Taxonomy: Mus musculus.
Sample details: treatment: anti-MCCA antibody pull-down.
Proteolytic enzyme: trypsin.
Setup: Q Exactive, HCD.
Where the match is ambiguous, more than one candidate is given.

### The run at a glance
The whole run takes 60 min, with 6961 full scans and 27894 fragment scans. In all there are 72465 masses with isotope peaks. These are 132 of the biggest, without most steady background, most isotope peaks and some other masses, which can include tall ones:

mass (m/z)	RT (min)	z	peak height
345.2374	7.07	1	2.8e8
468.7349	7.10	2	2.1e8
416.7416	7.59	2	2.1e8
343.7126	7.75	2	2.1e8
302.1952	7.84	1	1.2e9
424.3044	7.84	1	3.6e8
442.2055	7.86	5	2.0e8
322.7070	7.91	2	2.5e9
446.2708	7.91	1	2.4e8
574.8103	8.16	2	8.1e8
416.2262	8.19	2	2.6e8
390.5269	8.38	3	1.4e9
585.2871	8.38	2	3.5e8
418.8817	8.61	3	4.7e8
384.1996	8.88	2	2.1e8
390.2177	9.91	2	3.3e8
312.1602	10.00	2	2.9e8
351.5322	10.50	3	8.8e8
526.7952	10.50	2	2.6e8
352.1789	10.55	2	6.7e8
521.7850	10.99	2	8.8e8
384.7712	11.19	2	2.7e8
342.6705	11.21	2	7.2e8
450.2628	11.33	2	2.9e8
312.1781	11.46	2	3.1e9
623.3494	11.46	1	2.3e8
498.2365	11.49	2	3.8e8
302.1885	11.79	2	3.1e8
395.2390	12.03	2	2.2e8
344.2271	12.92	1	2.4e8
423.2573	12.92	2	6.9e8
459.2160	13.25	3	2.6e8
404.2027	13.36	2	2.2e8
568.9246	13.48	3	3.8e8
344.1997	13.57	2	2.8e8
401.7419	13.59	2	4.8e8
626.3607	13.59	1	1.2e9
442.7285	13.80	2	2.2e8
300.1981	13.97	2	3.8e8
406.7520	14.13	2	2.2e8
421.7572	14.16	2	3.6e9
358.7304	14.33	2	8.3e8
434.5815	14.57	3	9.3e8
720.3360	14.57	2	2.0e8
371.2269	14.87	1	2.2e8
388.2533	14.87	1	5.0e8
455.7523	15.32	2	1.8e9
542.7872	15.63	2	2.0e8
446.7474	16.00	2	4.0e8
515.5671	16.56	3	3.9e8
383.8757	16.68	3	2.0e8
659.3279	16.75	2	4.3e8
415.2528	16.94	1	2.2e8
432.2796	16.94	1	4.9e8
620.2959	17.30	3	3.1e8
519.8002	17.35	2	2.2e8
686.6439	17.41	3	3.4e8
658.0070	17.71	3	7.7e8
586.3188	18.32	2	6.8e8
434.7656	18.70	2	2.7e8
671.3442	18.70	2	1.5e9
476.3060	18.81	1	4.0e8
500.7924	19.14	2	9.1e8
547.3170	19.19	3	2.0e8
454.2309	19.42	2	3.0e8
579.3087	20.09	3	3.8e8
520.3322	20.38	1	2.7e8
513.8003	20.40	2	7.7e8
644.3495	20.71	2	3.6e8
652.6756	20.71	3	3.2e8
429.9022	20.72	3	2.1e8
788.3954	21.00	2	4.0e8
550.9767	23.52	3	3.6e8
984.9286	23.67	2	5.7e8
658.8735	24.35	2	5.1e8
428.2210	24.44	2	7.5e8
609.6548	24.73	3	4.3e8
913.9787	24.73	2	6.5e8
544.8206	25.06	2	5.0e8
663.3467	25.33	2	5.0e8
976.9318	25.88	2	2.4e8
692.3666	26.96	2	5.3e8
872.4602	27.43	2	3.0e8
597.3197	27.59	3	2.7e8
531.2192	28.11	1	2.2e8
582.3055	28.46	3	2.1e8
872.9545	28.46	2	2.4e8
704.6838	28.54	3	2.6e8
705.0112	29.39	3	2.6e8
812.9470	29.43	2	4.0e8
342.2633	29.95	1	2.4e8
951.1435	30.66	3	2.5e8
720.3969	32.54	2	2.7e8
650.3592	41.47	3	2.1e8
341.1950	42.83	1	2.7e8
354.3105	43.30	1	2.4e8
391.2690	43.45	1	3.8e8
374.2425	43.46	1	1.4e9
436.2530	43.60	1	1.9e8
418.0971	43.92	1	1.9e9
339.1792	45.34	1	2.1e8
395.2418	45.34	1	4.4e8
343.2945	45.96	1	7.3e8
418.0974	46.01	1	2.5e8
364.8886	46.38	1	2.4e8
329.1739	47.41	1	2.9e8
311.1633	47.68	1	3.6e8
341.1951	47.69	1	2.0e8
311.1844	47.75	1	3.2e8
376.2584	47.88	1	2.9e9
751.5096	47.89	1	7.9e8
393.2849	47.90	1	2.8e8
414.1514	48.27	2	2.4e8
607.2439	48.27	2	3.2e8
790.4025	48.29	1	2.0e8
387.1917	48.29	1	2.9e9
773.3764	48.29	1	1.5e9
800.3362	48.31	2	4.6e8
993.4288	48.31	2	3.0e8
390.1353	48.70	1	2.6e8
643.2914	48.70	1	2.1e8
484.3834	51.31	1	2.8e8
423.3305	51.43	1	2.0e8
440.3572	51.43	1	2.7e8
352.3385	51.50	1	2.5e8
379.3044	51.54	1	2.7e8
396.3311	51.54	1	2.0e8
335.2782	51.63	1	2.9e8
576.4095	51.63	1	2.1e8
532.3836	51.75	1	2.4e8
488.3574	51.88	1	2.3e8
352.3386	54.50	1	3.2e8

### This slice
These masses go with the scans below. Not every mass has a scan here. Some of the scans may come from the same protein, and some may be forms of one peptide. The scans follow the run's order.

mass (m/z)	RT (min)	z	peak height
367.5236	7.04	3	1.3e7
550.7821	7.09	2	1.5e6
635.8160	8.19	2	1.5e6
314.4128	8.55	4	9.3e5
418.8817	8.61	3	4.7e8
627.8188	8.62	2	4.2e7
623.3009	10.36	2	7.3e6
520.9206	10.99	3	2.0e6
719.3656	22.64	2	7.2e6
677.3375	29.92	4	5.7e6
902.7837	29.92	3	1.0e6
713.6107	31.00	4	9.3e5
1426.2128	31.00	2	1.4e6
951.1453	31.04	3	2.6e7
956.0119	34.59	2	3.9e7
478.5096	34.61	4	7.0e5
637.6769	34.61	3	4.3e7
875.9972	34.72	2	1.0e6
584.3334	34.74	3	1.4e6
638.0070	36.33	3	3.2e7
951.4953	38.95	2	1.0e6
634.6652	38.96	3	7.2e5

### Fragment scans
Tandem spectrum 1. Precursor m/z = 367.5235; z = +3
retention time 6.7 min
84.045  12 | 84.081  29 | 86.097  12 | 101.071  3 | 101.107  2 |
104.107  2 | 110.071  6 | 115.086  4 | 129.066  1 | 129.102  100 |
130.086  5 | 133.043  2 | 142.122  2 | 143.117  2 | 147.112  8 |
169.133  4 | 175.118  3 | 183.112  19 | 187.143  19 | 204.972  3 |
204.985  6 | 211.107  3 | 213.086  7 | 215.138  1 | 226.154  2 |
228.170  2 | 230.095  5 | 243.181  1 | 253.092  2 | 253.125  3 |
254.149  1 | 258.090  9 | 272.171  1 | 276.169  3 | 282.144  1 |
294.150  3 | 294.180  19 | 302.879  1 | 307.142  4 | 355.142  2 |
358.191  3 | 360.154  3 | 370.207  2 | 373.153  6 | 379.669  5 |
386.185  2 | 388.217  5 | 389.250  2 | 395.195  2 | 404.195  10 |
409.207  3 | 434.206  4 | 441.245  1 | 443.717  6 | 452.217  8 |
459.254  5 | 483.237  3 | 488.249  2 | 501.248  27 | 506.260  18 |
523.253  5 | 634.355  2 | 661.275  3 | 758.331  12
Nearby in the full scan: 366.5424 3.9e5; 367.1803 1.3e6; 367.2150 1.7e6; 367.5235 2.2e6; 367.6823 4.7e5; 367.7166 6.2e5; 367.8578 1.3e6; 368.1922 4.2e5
Proposed peptides:
  TIKPC[Carbamidomethyl]PPC[Carbamidomethyl]K: 99%
From: Immunoglobulin heavy constant gamma 2A (Ighg2a, P01865) (or a close relative)
Marked peaks: 84.08: imm. K-NH3, 86.10: imm. L/I, 101.11: imm. K, 129.10: y1-H2O, 130.09: y1-NH3, 133.04: imm. C(cam), 147.11: y1, 187.14: a2, 215.14: b2, 307.14: y2, 355.14: int(PC[Carbamidomethyl]P), 379.67: y6²⁺, 386.19: y3-H2O, 404.20: y3, 443.72: y7²⁺, 483.24: y4-H2O, 501.25: y4, 661.28: y5, 758.33: y6

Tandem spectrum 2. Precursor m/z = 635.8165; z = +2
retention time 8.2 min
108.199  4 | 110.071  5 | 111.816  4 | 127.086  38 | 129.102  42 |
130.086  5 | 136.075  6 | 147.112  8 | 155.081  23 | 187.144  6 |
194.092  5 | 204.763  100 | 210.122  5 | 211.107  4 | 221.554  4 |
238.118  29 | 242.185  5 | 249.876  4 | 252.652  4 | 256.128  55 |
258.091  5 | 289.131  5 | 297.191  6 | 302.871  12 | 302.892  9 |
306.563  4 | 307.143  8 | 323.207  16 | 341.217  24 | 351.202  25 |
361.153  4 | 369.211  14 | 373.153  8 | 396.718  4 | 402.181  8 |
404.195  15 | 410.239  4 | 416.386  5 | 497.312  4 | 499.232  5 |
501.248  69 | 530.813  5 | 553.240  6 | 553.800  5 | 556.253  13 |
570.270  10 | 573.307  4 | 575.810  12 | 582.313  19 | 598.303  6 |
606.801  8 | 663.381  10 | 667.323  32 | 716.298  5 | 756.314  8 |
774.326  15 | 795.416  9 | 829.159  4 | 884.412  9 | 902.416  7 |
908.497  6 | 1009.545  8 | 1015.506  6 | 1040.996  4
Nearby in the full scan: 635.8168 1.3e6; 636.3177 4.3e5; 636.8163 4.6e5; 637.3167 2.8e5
Compared with scan 1, the neutral mass is about 170.07 Da heavier. Recurring here: scan 1's y1, y2, y3 and y4.
Proposed peptides:
  GPTIKP[Oxidation]C[Carbamidomethyl]PPC[Carbamidomethyl]K: 85%
From: Immunoglobulin heavy constant gamma 2A (Ighg2a, P01865) (or a close relative)
Marked peaks: 127.09: a2, 129.10: y1-H2O, 130.09: y1-NH3, 147.11: y1, 155.08: b2, 238.12: b3-H2O, 256.13: b3, 289.13: y2-H2O, 307.14: y2, 341.22: a4, 351.20: b4-H2O, 369.21: b4, 402.18: int(KP[Oxidation]C[Carbamidomethyl]), 404.20: y3, 497.31: b5, 499.23: int(KP[Oxidation]C[Carbamidomethyl]P), 501.25: y4, 598.30: y10-H2O²⁺, 774.33: y6, 902.42: y7, 1015.51: y8

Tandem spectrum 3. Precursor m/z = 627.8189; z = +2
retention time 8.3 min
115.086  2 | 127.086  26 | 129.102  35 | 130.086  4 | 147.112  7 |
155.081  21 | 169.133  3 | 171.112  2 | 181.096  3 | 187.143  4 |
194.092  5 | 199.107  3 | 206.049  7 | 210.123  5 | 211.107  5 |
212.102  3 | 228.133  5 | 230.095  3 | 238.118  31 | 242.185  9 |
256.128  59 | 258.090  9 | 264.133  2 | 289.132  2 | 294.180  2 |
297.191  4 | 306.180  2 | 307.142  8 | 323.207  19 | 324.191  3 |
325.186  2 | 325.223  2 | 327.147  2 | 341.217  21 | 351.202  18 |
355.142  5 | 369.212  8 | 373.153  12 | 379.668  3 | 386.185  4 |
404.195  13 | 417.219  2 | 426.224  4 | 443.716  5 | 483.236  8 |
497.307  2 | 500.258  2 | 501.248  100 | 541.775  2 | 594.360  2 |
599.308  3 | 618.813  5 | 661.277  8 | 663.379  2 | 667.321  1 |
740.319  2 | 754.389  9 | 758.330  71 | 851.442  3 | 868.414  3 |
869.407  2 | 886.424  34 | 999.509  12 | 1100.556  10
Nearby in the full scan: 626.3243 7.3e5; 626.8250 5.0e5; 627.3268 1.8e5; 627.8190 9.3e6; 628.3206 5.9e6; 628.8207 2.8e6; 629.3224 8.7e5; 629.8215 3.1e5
Compared with scan 2, this peptide measures about 16.00 Da lighter. Recurring here: scan 2's b2, b3, b4, b5, y1, y2, y3 and y4. Moved by the same mass: that scan's y6 to 758.33, y7 to 886.42, y8 to 999.51.
Proposed peptides:
  GPTIKPC[Carbamidomethyl]PPC[Carbamidomethyl]K: 99%
From: Immunoglobulin heavy constant gamma 2A (Ighg2a, P01865) (or a close relative)
Marked peaks: 127.09: a2, 129.10: y1-H2O, 130.09: y1-NH3, 147.11: y1, 155.08: b2, 171.11: int(PT-CO), 181.10: int(PT-H2O), 199.11: int(PT), 228.13: a3, 230.10: int(PC[Carbamidomethyl]-CO), 238.12: b3-H2O, 242.19: int(IK), 256.13: b3, 258.09: int(PC[Carbamidomethyl]), 289.13: y2-H2O, 307.14: y2, 341.22: a4, 351.20: b4-H2O, 355.14: int(PC[Carbamidomethyl]P), 369.21: b4, 379.67: y6²⁺, 386.19: y3-H2O, 404.20: y3, 417.22: b8-H2O²⁺, 426.22: b8²⁺, 443.72: y7²⁺, 483.24: y4-H2O, 497.31: b5, 500.26: y8²⁺, 501.25: y4, 541.78: y9-H2O²⁺, 594.36: b6, 599.31: y10²⁺, 618.81: precursor-H2O²⁺, 661.28: y5, 754.39: b7, 758.33: y6, 851.44: b8, 886.42: y7, 999.51: y8, 1100.56: y9

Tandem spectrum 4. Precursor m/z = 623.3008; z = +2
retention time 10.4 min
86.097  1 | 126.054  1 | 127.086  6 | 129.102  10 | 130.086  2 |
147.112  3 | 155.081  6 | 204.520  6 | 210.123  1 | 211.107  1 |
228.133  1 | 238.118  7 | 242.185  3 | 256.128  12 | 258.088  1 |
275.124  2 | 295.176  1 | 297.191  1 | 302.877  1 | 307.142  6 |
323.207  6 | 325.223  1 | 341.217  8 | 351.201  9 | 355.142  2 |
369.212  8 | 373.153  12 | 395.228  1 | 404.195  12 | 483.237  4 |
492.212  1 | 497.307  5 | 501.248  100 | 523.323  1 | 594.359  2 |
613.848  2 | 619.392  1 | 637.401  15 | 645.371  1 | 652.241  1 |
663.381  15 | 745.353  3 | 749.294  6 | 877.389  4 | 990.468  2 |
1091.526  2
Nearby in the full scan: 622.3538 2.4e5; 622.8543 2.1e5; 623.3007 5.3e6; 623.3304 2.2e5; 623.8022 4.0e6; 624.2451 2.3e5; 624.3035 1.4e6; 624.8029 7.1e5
Relative to scan 3, the neutral mass is about 9.04 Da lighter. Recurring here: scan 3's b3, b4, b5, b6, y1, y2, y3 and y4. Shifted by that mass: that scan's b7 to 745.35, y5 to 652.24, y6 to 749.29, y7 to 877.39, y8 to 990.47.
Proposed peptides:
  GPTIKPC[Trioxidation]PPC[Carbamidomethyl]K: 90%
From: Immunoglobulin heavy constant gamma 2A (Ighg2a, P01865) (or a close relative)
Marked peaks: 86.10: imm. L/I, 127.09: a2, 129.10: y1-H2O, 130.09: y1-NH3, 147.11: y1, 155.08: b2, 228.13: a3, 238.12: b3-H2O, 242.19: int(IK), 256.13: b3, 258.09: int(PC[Carbamidomethyl]), 307.14: y2, 341.22: a4, 351.20: b4-H2O, 355.14: int(PPC[Carbamidomethyl]), 369.21: b4, 404.20: y3, 483.24: y4-H2O, 497.31: b5, 501.25: y4, 594.36: b6, 652.24: y5, 745.35: b7, 749.29: y6, 877.39: y7, 990.47: y8, 1091.53: y9

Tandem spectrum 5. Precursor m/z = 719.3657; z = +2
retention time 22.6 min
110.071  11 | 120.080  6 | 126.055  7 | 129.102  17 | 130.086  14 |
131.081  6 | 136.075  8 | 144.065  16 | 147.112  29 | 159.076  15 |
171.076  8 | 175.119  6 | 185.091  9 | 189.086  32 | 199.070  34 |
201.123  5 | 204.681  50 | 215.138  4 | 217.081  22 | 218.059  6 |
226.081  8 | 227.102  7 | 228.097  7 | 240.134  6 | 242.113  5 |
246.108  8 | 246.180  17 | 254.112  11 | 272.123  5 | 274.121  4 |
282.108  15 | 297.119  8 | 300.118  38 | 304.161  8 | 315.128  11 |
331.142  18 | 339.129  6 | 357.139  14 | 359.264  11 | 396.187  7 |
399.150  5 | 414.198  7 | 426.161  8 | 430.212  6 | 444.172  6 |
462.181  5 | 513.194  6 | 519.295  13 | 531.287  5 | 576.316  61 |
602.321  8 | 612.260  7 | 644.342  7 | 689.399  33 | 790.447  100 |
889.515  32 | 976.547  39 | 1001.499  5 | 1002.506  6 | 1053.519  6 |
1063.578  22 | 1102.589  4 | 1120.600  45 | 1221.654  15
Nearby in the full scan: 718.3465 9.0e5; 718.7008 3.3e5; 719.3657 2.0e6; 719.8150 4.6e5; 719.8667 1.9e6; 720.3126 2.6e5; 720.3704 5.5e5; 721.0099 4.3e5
Proposed peptides:
  DTTGSSVTLGC[Carbamidomethyl]LVK: 99%
From: Immunoglobulin heavy constant gamma 2A (Ighg2a, P01865) (or a close relative)
Marked peaks: 129.10: y1-H2O, 130.09: y1-NH3, 131.08: int(TG-CO), 147.11: y1, 159.08: int(TG), 189.09: a2, 199.07: b2-H2O, 201.12: int(VT), 215.14: int(TL), 217.08: b2, 218.06: int(GC[Carbamidomethyl]), 228.10: int(TGS-H2O), 246.11: int(TGS), 246.18: y2, 274.12: int(C[Carbamidomethyl]L), 300.12: b3-H2O, 331.14: int(LGC[Carbamidomethyl]), 357.14: b4-H2O, 359.26: y3, 430.21: int(GC[Carbamidomethyl]LV), 444.17: b5-H2O, 462.18: b5, 519.30: y4, 576.32: y5, 602.32: y12-H2O²⁺, 689.40: y6, 790.45: y7, 889.52: y8, 976.55: y9, 1063.58: y10, 1102.59: y11-H2O, 1120.60: y11, 1221.65: y12

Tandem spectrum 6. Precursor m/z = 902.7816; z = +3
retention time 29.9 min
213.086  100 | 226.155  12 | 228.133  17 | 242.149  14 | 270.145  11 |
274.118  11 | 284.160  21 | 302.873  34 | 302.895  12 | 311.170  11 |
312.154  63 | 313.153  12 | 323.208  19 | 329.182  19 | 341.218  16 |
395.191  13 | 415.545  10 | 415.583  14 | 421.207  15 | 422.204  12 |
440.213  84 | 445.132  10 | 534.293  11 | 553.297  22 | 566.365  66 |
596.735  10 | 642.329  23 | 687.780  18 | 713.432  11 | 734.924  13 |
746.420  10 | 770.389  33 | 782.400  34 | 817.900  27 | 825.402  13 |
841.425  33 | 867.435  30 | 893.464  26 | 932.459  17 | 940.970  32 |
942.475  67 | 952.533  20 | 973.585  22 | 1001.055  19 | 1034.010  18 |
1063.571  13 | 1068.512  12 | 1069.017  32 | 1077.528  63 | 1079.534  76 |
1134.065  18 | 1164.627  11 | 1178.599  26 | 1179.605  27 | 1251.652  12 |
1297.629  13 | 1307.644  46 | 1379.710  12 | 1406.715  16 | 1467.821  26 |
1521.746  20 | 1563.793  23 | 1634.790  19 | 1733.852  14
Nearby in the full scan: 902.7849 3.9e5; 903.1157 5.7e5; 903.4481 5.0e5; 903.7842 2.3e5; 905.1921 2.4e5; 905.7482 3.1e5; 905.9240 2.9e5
Proposed peptides:
  PDVQISWFVNNVEVHTAQTQTHR: 99%
From: Immunoglobulin heavy constant gamma 2A (Ighg2a, P01865) (or a close relative)
Marked peaks: 213.09: b2, 228.13: int(VQ), 242.15: int(QI), 274.12: int(SW), 284.16: a3, 311.17: int(QIS-H2O), 312.15: b3, 313.15: y5-NH3²⁺, 329.18: int(QIS), 341.22: int(VQI), 422.20: b4-H2O, 440.21: b4, 553.30: b5, 642.33: y5, 770.39: y6, 817.90: y14²⁺, 841.43: y7, 867.44: y15²⁺, 932.46: y16-NH3²⁺, 940.97: y16²⁺, 942.48: y8, 1034.01: y17²⁺, 1068.51: y18-H2O²⁺, 1069.02: y18-NH3²⁺, 1077.53: y18²⁺, 1079.53: y9, 1134.07: y19²⁺, 1178.60: y10, 1179.61: y10 13C, 1307.64: y11, 1406.72: y12, 1634.79: y14, 1733.85: y15

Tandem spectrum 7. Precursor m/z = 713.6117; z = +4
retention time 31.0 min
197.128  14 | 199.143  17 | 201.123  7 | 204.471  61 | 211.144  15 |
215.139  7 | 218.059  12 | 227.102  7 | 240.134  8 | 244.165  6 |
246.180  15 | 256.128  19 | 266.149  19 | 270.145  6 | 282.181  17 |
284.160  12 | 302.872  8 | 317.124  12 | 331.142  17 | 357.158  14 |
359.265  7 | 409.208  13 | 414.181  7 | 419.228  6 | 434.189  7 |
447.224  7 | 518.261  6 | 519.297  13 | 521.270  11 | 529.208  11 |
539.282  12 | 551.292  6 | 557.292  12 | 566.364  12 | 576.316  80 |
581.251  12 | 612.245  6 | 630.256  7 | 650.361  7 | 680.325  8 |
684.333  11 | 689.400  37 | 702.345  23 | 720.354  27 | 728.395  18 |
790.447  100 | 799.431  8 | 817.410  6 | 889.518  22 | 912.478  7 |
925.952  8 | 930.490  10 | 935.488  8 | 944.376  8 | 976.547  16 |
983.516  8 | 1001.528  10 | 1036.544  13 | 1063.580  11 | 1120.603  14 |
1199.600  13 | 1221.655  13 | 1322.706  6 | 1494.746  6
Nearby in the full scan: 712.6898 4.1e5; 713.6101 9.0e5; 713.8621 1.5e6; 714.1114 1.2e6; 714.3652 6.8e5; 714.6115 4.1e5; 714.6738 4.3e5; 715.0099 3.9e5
Against scan 5, the neutral mass is about 1413.70 Da heavier. Shared peaks include that scan's y5, y6, y7, y8, y9, y10, y11 and y12.
Proposed peptides:
  TTAPSVYPLAPVC[Carbamidomethyl]GDTTGSSVTLGC[Carbamidomethyl]LVK: 99%
From: Immunoglobulin heavy constant gamma 2A (Ighg2a, P01865) (or a close relative)
Marked peaks: 197.13: int(PV), 201.12: int(VT), 211.14: int(PL), 215.14: int(TL), 218.06: int(C[Carbamidomethyl]G), 246.18: y2, 256.13: b3-H2O, 266.15: int(PSV-H2O), 270.15: int(TAP), 282.18: int(PLA), 284.16: int(PSV), 331.14: int(LGC[Carbamidomethyl]), 357.16: int(PVC[Carbamidomethyl]), 359.27: y3, 414.18: int(PVC[Carbamidomethyl]G), 447.22: int(PSVY), 519.30: y4, 529.21: int(PVC[Carbamidomethyl]GD), 539.28: b6-H2O, 557.29: b6, 576.32: y5, 630.26: int(PVC[Carbamidomethyl]GDT), 689.40: y6, 702.35: b7-H2O, 720.35: b7, 790.45: y7, 817.41: b8, 889.52: y8, 912.48: b9-H2O, 925.95: y18²⁺, 930.49: b9, 976.55: y9, 983.52: b10-H2O, 1001.53: b10, 1063.58: y10, 1120.60: y11, 1221.66: y12, 1322.71: y13, 1494.75: y15

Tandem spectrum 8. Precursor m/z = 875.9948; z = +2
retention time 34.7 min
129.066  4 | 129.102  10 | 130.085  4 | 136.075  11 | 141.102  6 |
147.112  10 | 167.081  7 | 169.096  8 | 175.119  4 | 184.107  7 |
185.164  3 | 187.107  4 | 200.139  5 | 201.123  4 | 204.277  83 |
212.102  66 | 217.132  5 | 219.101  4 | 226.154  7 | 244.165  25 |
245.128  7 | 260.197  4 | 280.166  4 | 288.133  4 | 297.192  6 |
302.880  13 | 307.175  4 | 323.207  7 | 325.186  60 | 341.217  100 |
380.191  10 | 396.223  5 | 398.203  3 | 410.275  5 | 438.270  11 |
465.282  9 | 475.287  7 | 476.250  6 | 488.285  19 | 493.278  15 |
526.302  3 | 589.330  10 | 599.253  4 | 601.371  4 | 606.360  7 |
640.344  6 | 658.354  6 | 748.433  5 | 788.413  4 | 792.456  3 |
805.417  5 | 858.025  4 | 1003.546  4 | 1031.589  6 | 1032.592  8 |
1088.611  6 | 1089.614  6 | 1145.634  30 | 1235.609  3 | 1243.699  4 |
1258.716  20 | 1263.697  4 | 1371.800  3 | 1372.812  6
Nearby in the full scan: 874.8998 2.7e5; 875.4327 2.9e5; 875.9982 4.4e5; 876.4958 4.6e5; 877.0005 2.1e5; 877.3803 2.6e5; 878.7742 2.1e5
Proposed peptides:
  PAPNLLGGPSVFIFPPK: 99%
From: Immunoglobulin heavy constant gamma 2A (Ighg2a, P01865) (or a close relative)
Marked peaks: 129.10: y1-H2O, 130.09: y1-NH3, 141.10: a2, 147.11: y1, 169.10: b2, 184.11: int(PN-CO), 187.11: int(SV), 212.10: int(PN), 217.13: int(FP-CO), 226.15: y2-H2O, 244.17: y2, 245.13: int(FP), 323.21: y3-H2O, 325.19: int(PNL), 341.22: y3, 380.19: b4, 396.22: int(APNL), 438.27: int(PNLL), 465.28: a5, 476.25: b5-NH3, 488.29: y4, 493.28: b5, 589.33: b6-NH3, 601.37: y5, 606.36: b6, 748.43: y6, 1003.55: b11, 1031.59: y9, 1032.59: y9 13C, 1088.61: y10, 1089.61: y10 13C, 1145.63: y11, 1258.72: y12, 1263.70: b13, 1371.80: y13

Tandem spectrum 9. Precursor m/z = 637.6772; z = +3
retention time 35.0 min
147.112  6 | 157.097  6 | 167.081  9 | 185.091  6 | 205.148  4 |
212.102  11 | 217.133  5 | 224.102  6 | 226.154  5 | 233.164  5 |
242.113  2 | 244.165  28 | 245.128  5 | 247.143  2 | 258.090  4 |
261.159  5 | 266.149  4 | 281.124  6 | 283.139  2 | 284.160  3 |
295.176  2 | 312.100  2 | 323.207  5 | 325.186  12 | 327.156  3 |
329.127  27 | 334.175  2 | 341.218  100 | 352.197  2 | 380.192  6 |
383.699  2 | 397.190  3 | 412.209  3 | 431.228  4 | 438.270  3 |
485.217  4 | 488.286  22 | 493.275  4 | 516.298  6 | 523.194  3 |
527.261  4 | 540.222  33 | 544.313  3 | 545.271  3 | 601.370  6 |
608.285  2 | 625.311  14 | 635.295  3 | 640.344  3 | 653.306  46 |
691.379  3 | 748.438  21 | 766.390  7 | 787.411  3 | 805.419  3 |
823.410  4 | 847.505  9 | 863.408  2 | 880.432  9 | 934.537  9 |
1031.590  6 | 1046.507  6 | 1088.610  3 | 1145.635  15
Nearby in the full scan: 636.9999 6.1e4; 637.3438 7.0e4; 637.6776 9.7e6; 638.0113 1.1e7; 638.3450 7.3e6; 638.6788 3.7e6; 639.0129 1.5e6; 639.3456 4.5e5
Relative to scan 8, this peptide measures about 160.03 Da heavier. Recurring here: scan 8's y2, y3, y4, y5, y6, y9, y10 and y11. Moved by the same mass: that scan's b2 to 329.13 (b3 here), b4 to 540.22 (b5 here), b5 to 653.31 (b6 here), b6 to 766.39 (b7 here).
Proposed peptides:
  C[Carbamidomethyl]PAPNLLGGPSVFIFPPK: 99%
From: Immunoglobulin heavy constant gamma 2A (Ighg2a, P01865) (or a close relative)
Marked peaks: 147.11: y1, 157.10: int(PS-CO), 167.08: int(PS-H2O), 185.09: int(PS), 212.10: int(PN), 217.13: int(FP-CO), 224.10: int(GPS-H2O), 226.15: y2-H2O, 233.16: int(FI-CO), 242.11: int(GPS), 244.17: y2, 245.13: int(FP), 247.14: int(VF), 258.09: b2, 261.16: int(FI), 266.15: int(PAP), 283.14: int(APN), 284.16: int(PSV), 323.21: y3-H2O, 325.19: int(PNL), 329.13: b3, 334.18: int(SVF), 341.22: y3, 380.19: int(PAPN), 431.23: int(PSVF), 438.27: int(PNLL), 488.29: y4, 493.28: int(PAPNL), 516.30: y9²⁺, 523.19: b5-NH3, 540.22: b5, 544.31: int(PSVFI), 601.37: y5, 625.31: a6, 635.30: b6-H2O, 653.31: b6, 691.38: int(PSVFIF), 748.44: y6, 766.39: b7, 823.41: b8, 847.51: y7, 863.41: b9-NH3, 880.43: b9, 934.54: y8, 1031.59: y9, 1046.51: b11-H2O, 1088.61: y10, 1145.64: y11

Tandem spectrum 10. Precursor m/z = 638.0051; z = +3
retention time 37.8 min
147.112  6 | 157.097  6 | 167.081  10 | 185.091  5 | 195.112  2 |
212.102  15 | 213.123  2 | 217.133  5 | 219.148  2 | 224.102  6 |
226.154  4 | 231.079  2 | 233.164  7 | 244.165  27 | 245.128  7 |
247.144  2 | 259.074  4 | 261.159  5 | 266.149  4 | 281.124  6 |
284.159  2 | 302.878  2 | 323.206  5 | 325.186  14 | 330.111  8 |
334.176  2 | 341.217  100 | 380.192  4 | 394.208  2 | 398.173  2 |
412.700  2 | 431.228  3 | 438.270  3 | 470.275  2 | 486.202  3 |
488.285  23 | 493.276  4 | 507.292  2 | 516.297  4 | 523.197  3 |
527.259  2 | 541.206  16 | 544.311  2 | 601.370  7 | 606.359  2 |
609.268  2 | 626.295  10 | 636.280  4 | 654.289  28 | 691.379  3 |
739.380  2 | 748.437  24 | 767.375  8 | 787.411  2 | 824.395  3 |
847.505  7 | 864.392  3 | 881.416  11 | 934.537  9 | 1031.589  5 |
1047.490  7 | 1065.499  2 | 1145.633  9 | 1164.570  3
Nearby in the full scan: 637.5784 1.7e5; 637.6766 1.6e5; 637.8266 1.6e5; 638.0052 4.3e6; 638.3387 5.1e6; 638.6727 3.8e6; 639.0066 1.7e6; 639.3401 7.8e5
Proposed peptides:
  C[Carbamidomethyl]PAPN[Deamidated]LLGGPSVFIFPPK: 35%
From: Immunoglobulin heavy constant gamma 2A (Ighg2a, P01865) (or a close relative), if the peptide is right
Marked peaks: 147.11: y1, 157.10: int(PS-CO), 167.08: int(PS-H2O), 185.09: int(PS), 195.11: int(PP), 212.10: int(GGP), 217.13: int(FP-CO), 219.15: int(VF-CO), 226.15: y2-H2O, 233.16: int(FI-CO), 244.17: y2, 245.13: int(FP), 247.14: int(VF), 261.16: int(FI), 266.15: int(PAP), 284.16: int(PSV), 323.21: y3-H2O, 325.19: int(LGGP), 334.18: int(SVF), 341.22: y3, 431.23: int(PSVF), 470.28: y4-H2O, 488.29: y4, 507.29: y9-H2O²⁺, 516.30: y9²⁺, 523.20: b5-H2O, 541.21: b5, 544.31: int(PSVFI), 601.37: y5, 626.30: a6, 636.28: b6-H2O, 654.29: b6, 691.38: int(PSVFIF), 739.38: a7, 748.44: y6, 767.38: b7, 824.40: b8, 847.51: y7, 864.39: b9-NH3, 881.42: b9, 934.54: y8, 1031.59: y9, 1047.49: b11-H2O, 1065.50: b11, 1145.63: y11, 1164.57: b12

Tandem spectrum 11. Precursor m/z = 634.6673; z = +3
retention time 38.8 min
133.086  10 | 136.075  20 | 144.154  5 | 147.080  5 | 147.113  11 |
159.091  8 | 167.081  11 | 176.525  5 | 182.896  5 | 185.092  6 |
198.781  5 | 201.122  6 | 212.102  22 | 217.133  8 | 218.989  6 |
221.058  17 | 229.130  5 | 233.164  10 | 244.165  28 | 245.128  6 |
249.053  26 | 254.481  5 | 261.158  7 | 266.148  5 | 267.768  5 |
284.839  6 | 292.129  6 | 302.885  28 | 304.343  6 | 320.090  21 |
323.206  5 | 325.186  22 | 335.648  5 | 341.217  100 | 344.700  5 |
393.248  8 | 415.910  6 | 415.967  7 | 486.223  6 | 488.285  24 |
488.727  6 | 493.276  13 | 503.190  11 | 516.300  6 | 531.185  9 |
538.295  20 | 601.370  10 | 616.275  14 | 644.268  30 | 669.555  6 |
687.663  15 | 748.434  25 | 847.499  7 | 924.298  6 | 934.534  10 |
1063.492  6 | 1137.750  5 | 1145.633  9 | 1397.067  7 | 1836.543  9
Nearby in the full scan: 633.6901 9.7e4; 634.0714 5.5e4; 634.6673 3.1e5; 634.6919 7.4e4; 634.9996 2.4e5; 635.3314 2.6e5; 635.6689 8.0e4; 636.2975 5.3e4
Compared with scan 9, this peptide measures about 9.03 Da lighter. Shared peaks include that scan's y3, y4, y5, y6, y7, y8, y9²⁺ and y11. Moved by the same mass: scan 9's b2 to 249.05, b3 to 320.09, b5 to 531.19, b6 to 644.27.
Proposed peptides:
  C[Trioxidation]PAPNLLGGPSVFIFPPK: 85%
From: Immunoglobulin heavy constant gamma 2A (Ighg2a, P01865) (or a close relative)
Marked peaks: 147.11: y1, 167.08: int(PS-H2O), 185.09: int(PS), 212.10: int(PN), 217.13: int(FP-CO), 221.06: a2, 233.16: int(FI-CO), 244.17: y2, 245.13: int(FP), 249.05: b2, 261.16: int(FI), 266.15: int(PAP), 320.09: b3, 323.21: y3-H2O, 325.19: int(PNL), 341.22: y3, 488.29: y4, 493.28: int(PAPNL), 503.19: a5, 516.30: y9²⁺, 531.19: b5, 601.37: y5, 616.28: a6, 644.27: b6, 748.43: y6, 847.50: y7, 934.53: y8, 1145.63: y11

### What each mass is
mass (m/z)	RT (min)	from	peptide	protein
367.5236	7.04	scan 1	TIKPC[Carbamidomethyl]PPC[Carbamidomethyl]K	Ighg2a (or a close relative)
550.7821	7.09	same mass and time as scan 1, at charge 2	TIKPC[Carbamidomethyl]PPC[Carbamidomethyl]K	Ighg2a (or a close relative)
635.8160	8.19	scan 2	GPTIKP[Oxidation]C[Carbamidomethyl]PPC[Carbamidomethyl]K	Ighg2a (or a close relative)
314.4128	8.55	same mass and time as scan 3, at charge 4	GPTIKPC[Carbamidomethyl]PPC[Carbamidomethyl]K	Ighg2a (or a close relative)
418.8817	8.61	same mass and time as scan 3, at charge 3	GPTIKPC[Carbamidomethyl]PPC[Carbamidomethyl]K	Ighg2a (or a close relative)
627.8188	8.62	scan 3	GPTIKPC[Carbamidomethyl]PPC[Carbamidomethyl]K	Ighg2a (or a close relative)
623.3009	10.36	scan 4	GPTIKPC[Trioxidation]PPC[Carbamidomethyl]K	Ighg2a (or a close relative)
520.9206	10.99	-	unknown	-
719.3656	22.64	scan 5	DTTGSSVTLGC[Carbamidomethyl]LVK	Ighg2a (or a close relative)
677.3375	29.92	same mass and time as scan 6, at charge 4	PDVQISWFVNNVEVHTAQTQTHR	Ighg2a (or a close relative)
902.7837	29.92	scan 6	PDVQISWFVNNVEVHTAQTQTHR	Ighg2a (or a close relative)
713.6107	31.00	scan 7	TTAPSVYPLAPVC[Carbamidomethyl]GDTTGSSVTLGC[Carbamidomethyl]LVK	Ighg2a (or a close relative)
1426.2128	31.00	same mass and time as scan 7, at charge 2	TTAPSVYPLAPVC[Carbamidomethyl]GDTTGSSVTLGC[Carbamidomethyl]LVK	Ighg2a (or a close relative)
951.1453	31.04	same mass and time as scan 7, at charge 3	TTAPSVYPLAPVC[Carbamidomethyl]GDTTGSSVTLGC[Carbamidomethyl]LVK	Ighg2a (or a close relative)
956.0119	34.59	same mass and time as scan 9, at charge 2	C[Carbamidomethyl]PAPNLLGGPSVFIFPPK	Ighg2a (or a close relative)
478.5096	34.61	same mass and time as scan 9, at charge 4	C[Carbamidomethyl]PAPNLLGGPSVFIFPPK	Ighg2a (or a close relative)
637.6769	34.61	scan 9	C[Carbamidomethyl]PAPNLLGGPSVFIFPPK	Ighg2a (or a close relative)
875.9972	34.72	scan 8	PAPNLLGGPSVFIFPPK	Ighg2a (or a close relative)
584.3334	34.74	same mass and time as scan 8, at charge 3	PAPNLLGGPSVFIFPPK	Ighg2a (or a close relative)
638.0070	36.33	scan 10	C[Carbamidomethyl]PAPN[Deamidated]LLGGPSVFIFPPK (only a guess)	Ighg2a (or a close relative), if the peptide is right
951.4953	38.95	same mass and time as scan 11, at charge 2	C[Trioxidation]PAPNLLGGPSVFIFPPK	Ighg2a (or a close relative)
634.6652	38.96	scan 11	C[Trioxidation]PAPNLLGGPSVFIFPPK	Ighg2a (or a close relative)

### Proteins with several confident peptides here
- Scans 1, 2, 3, 4, 5, 6, 7, 8, 9 and 11: 7 peptides of Immunoglobulin heavy constant gamma 2A (Ighg2a, P01865). These scans cover residues 2-29, 100-128 and 153-175 of its 398 residues. Each could also come from a close relative. Scan 10 may belong here too.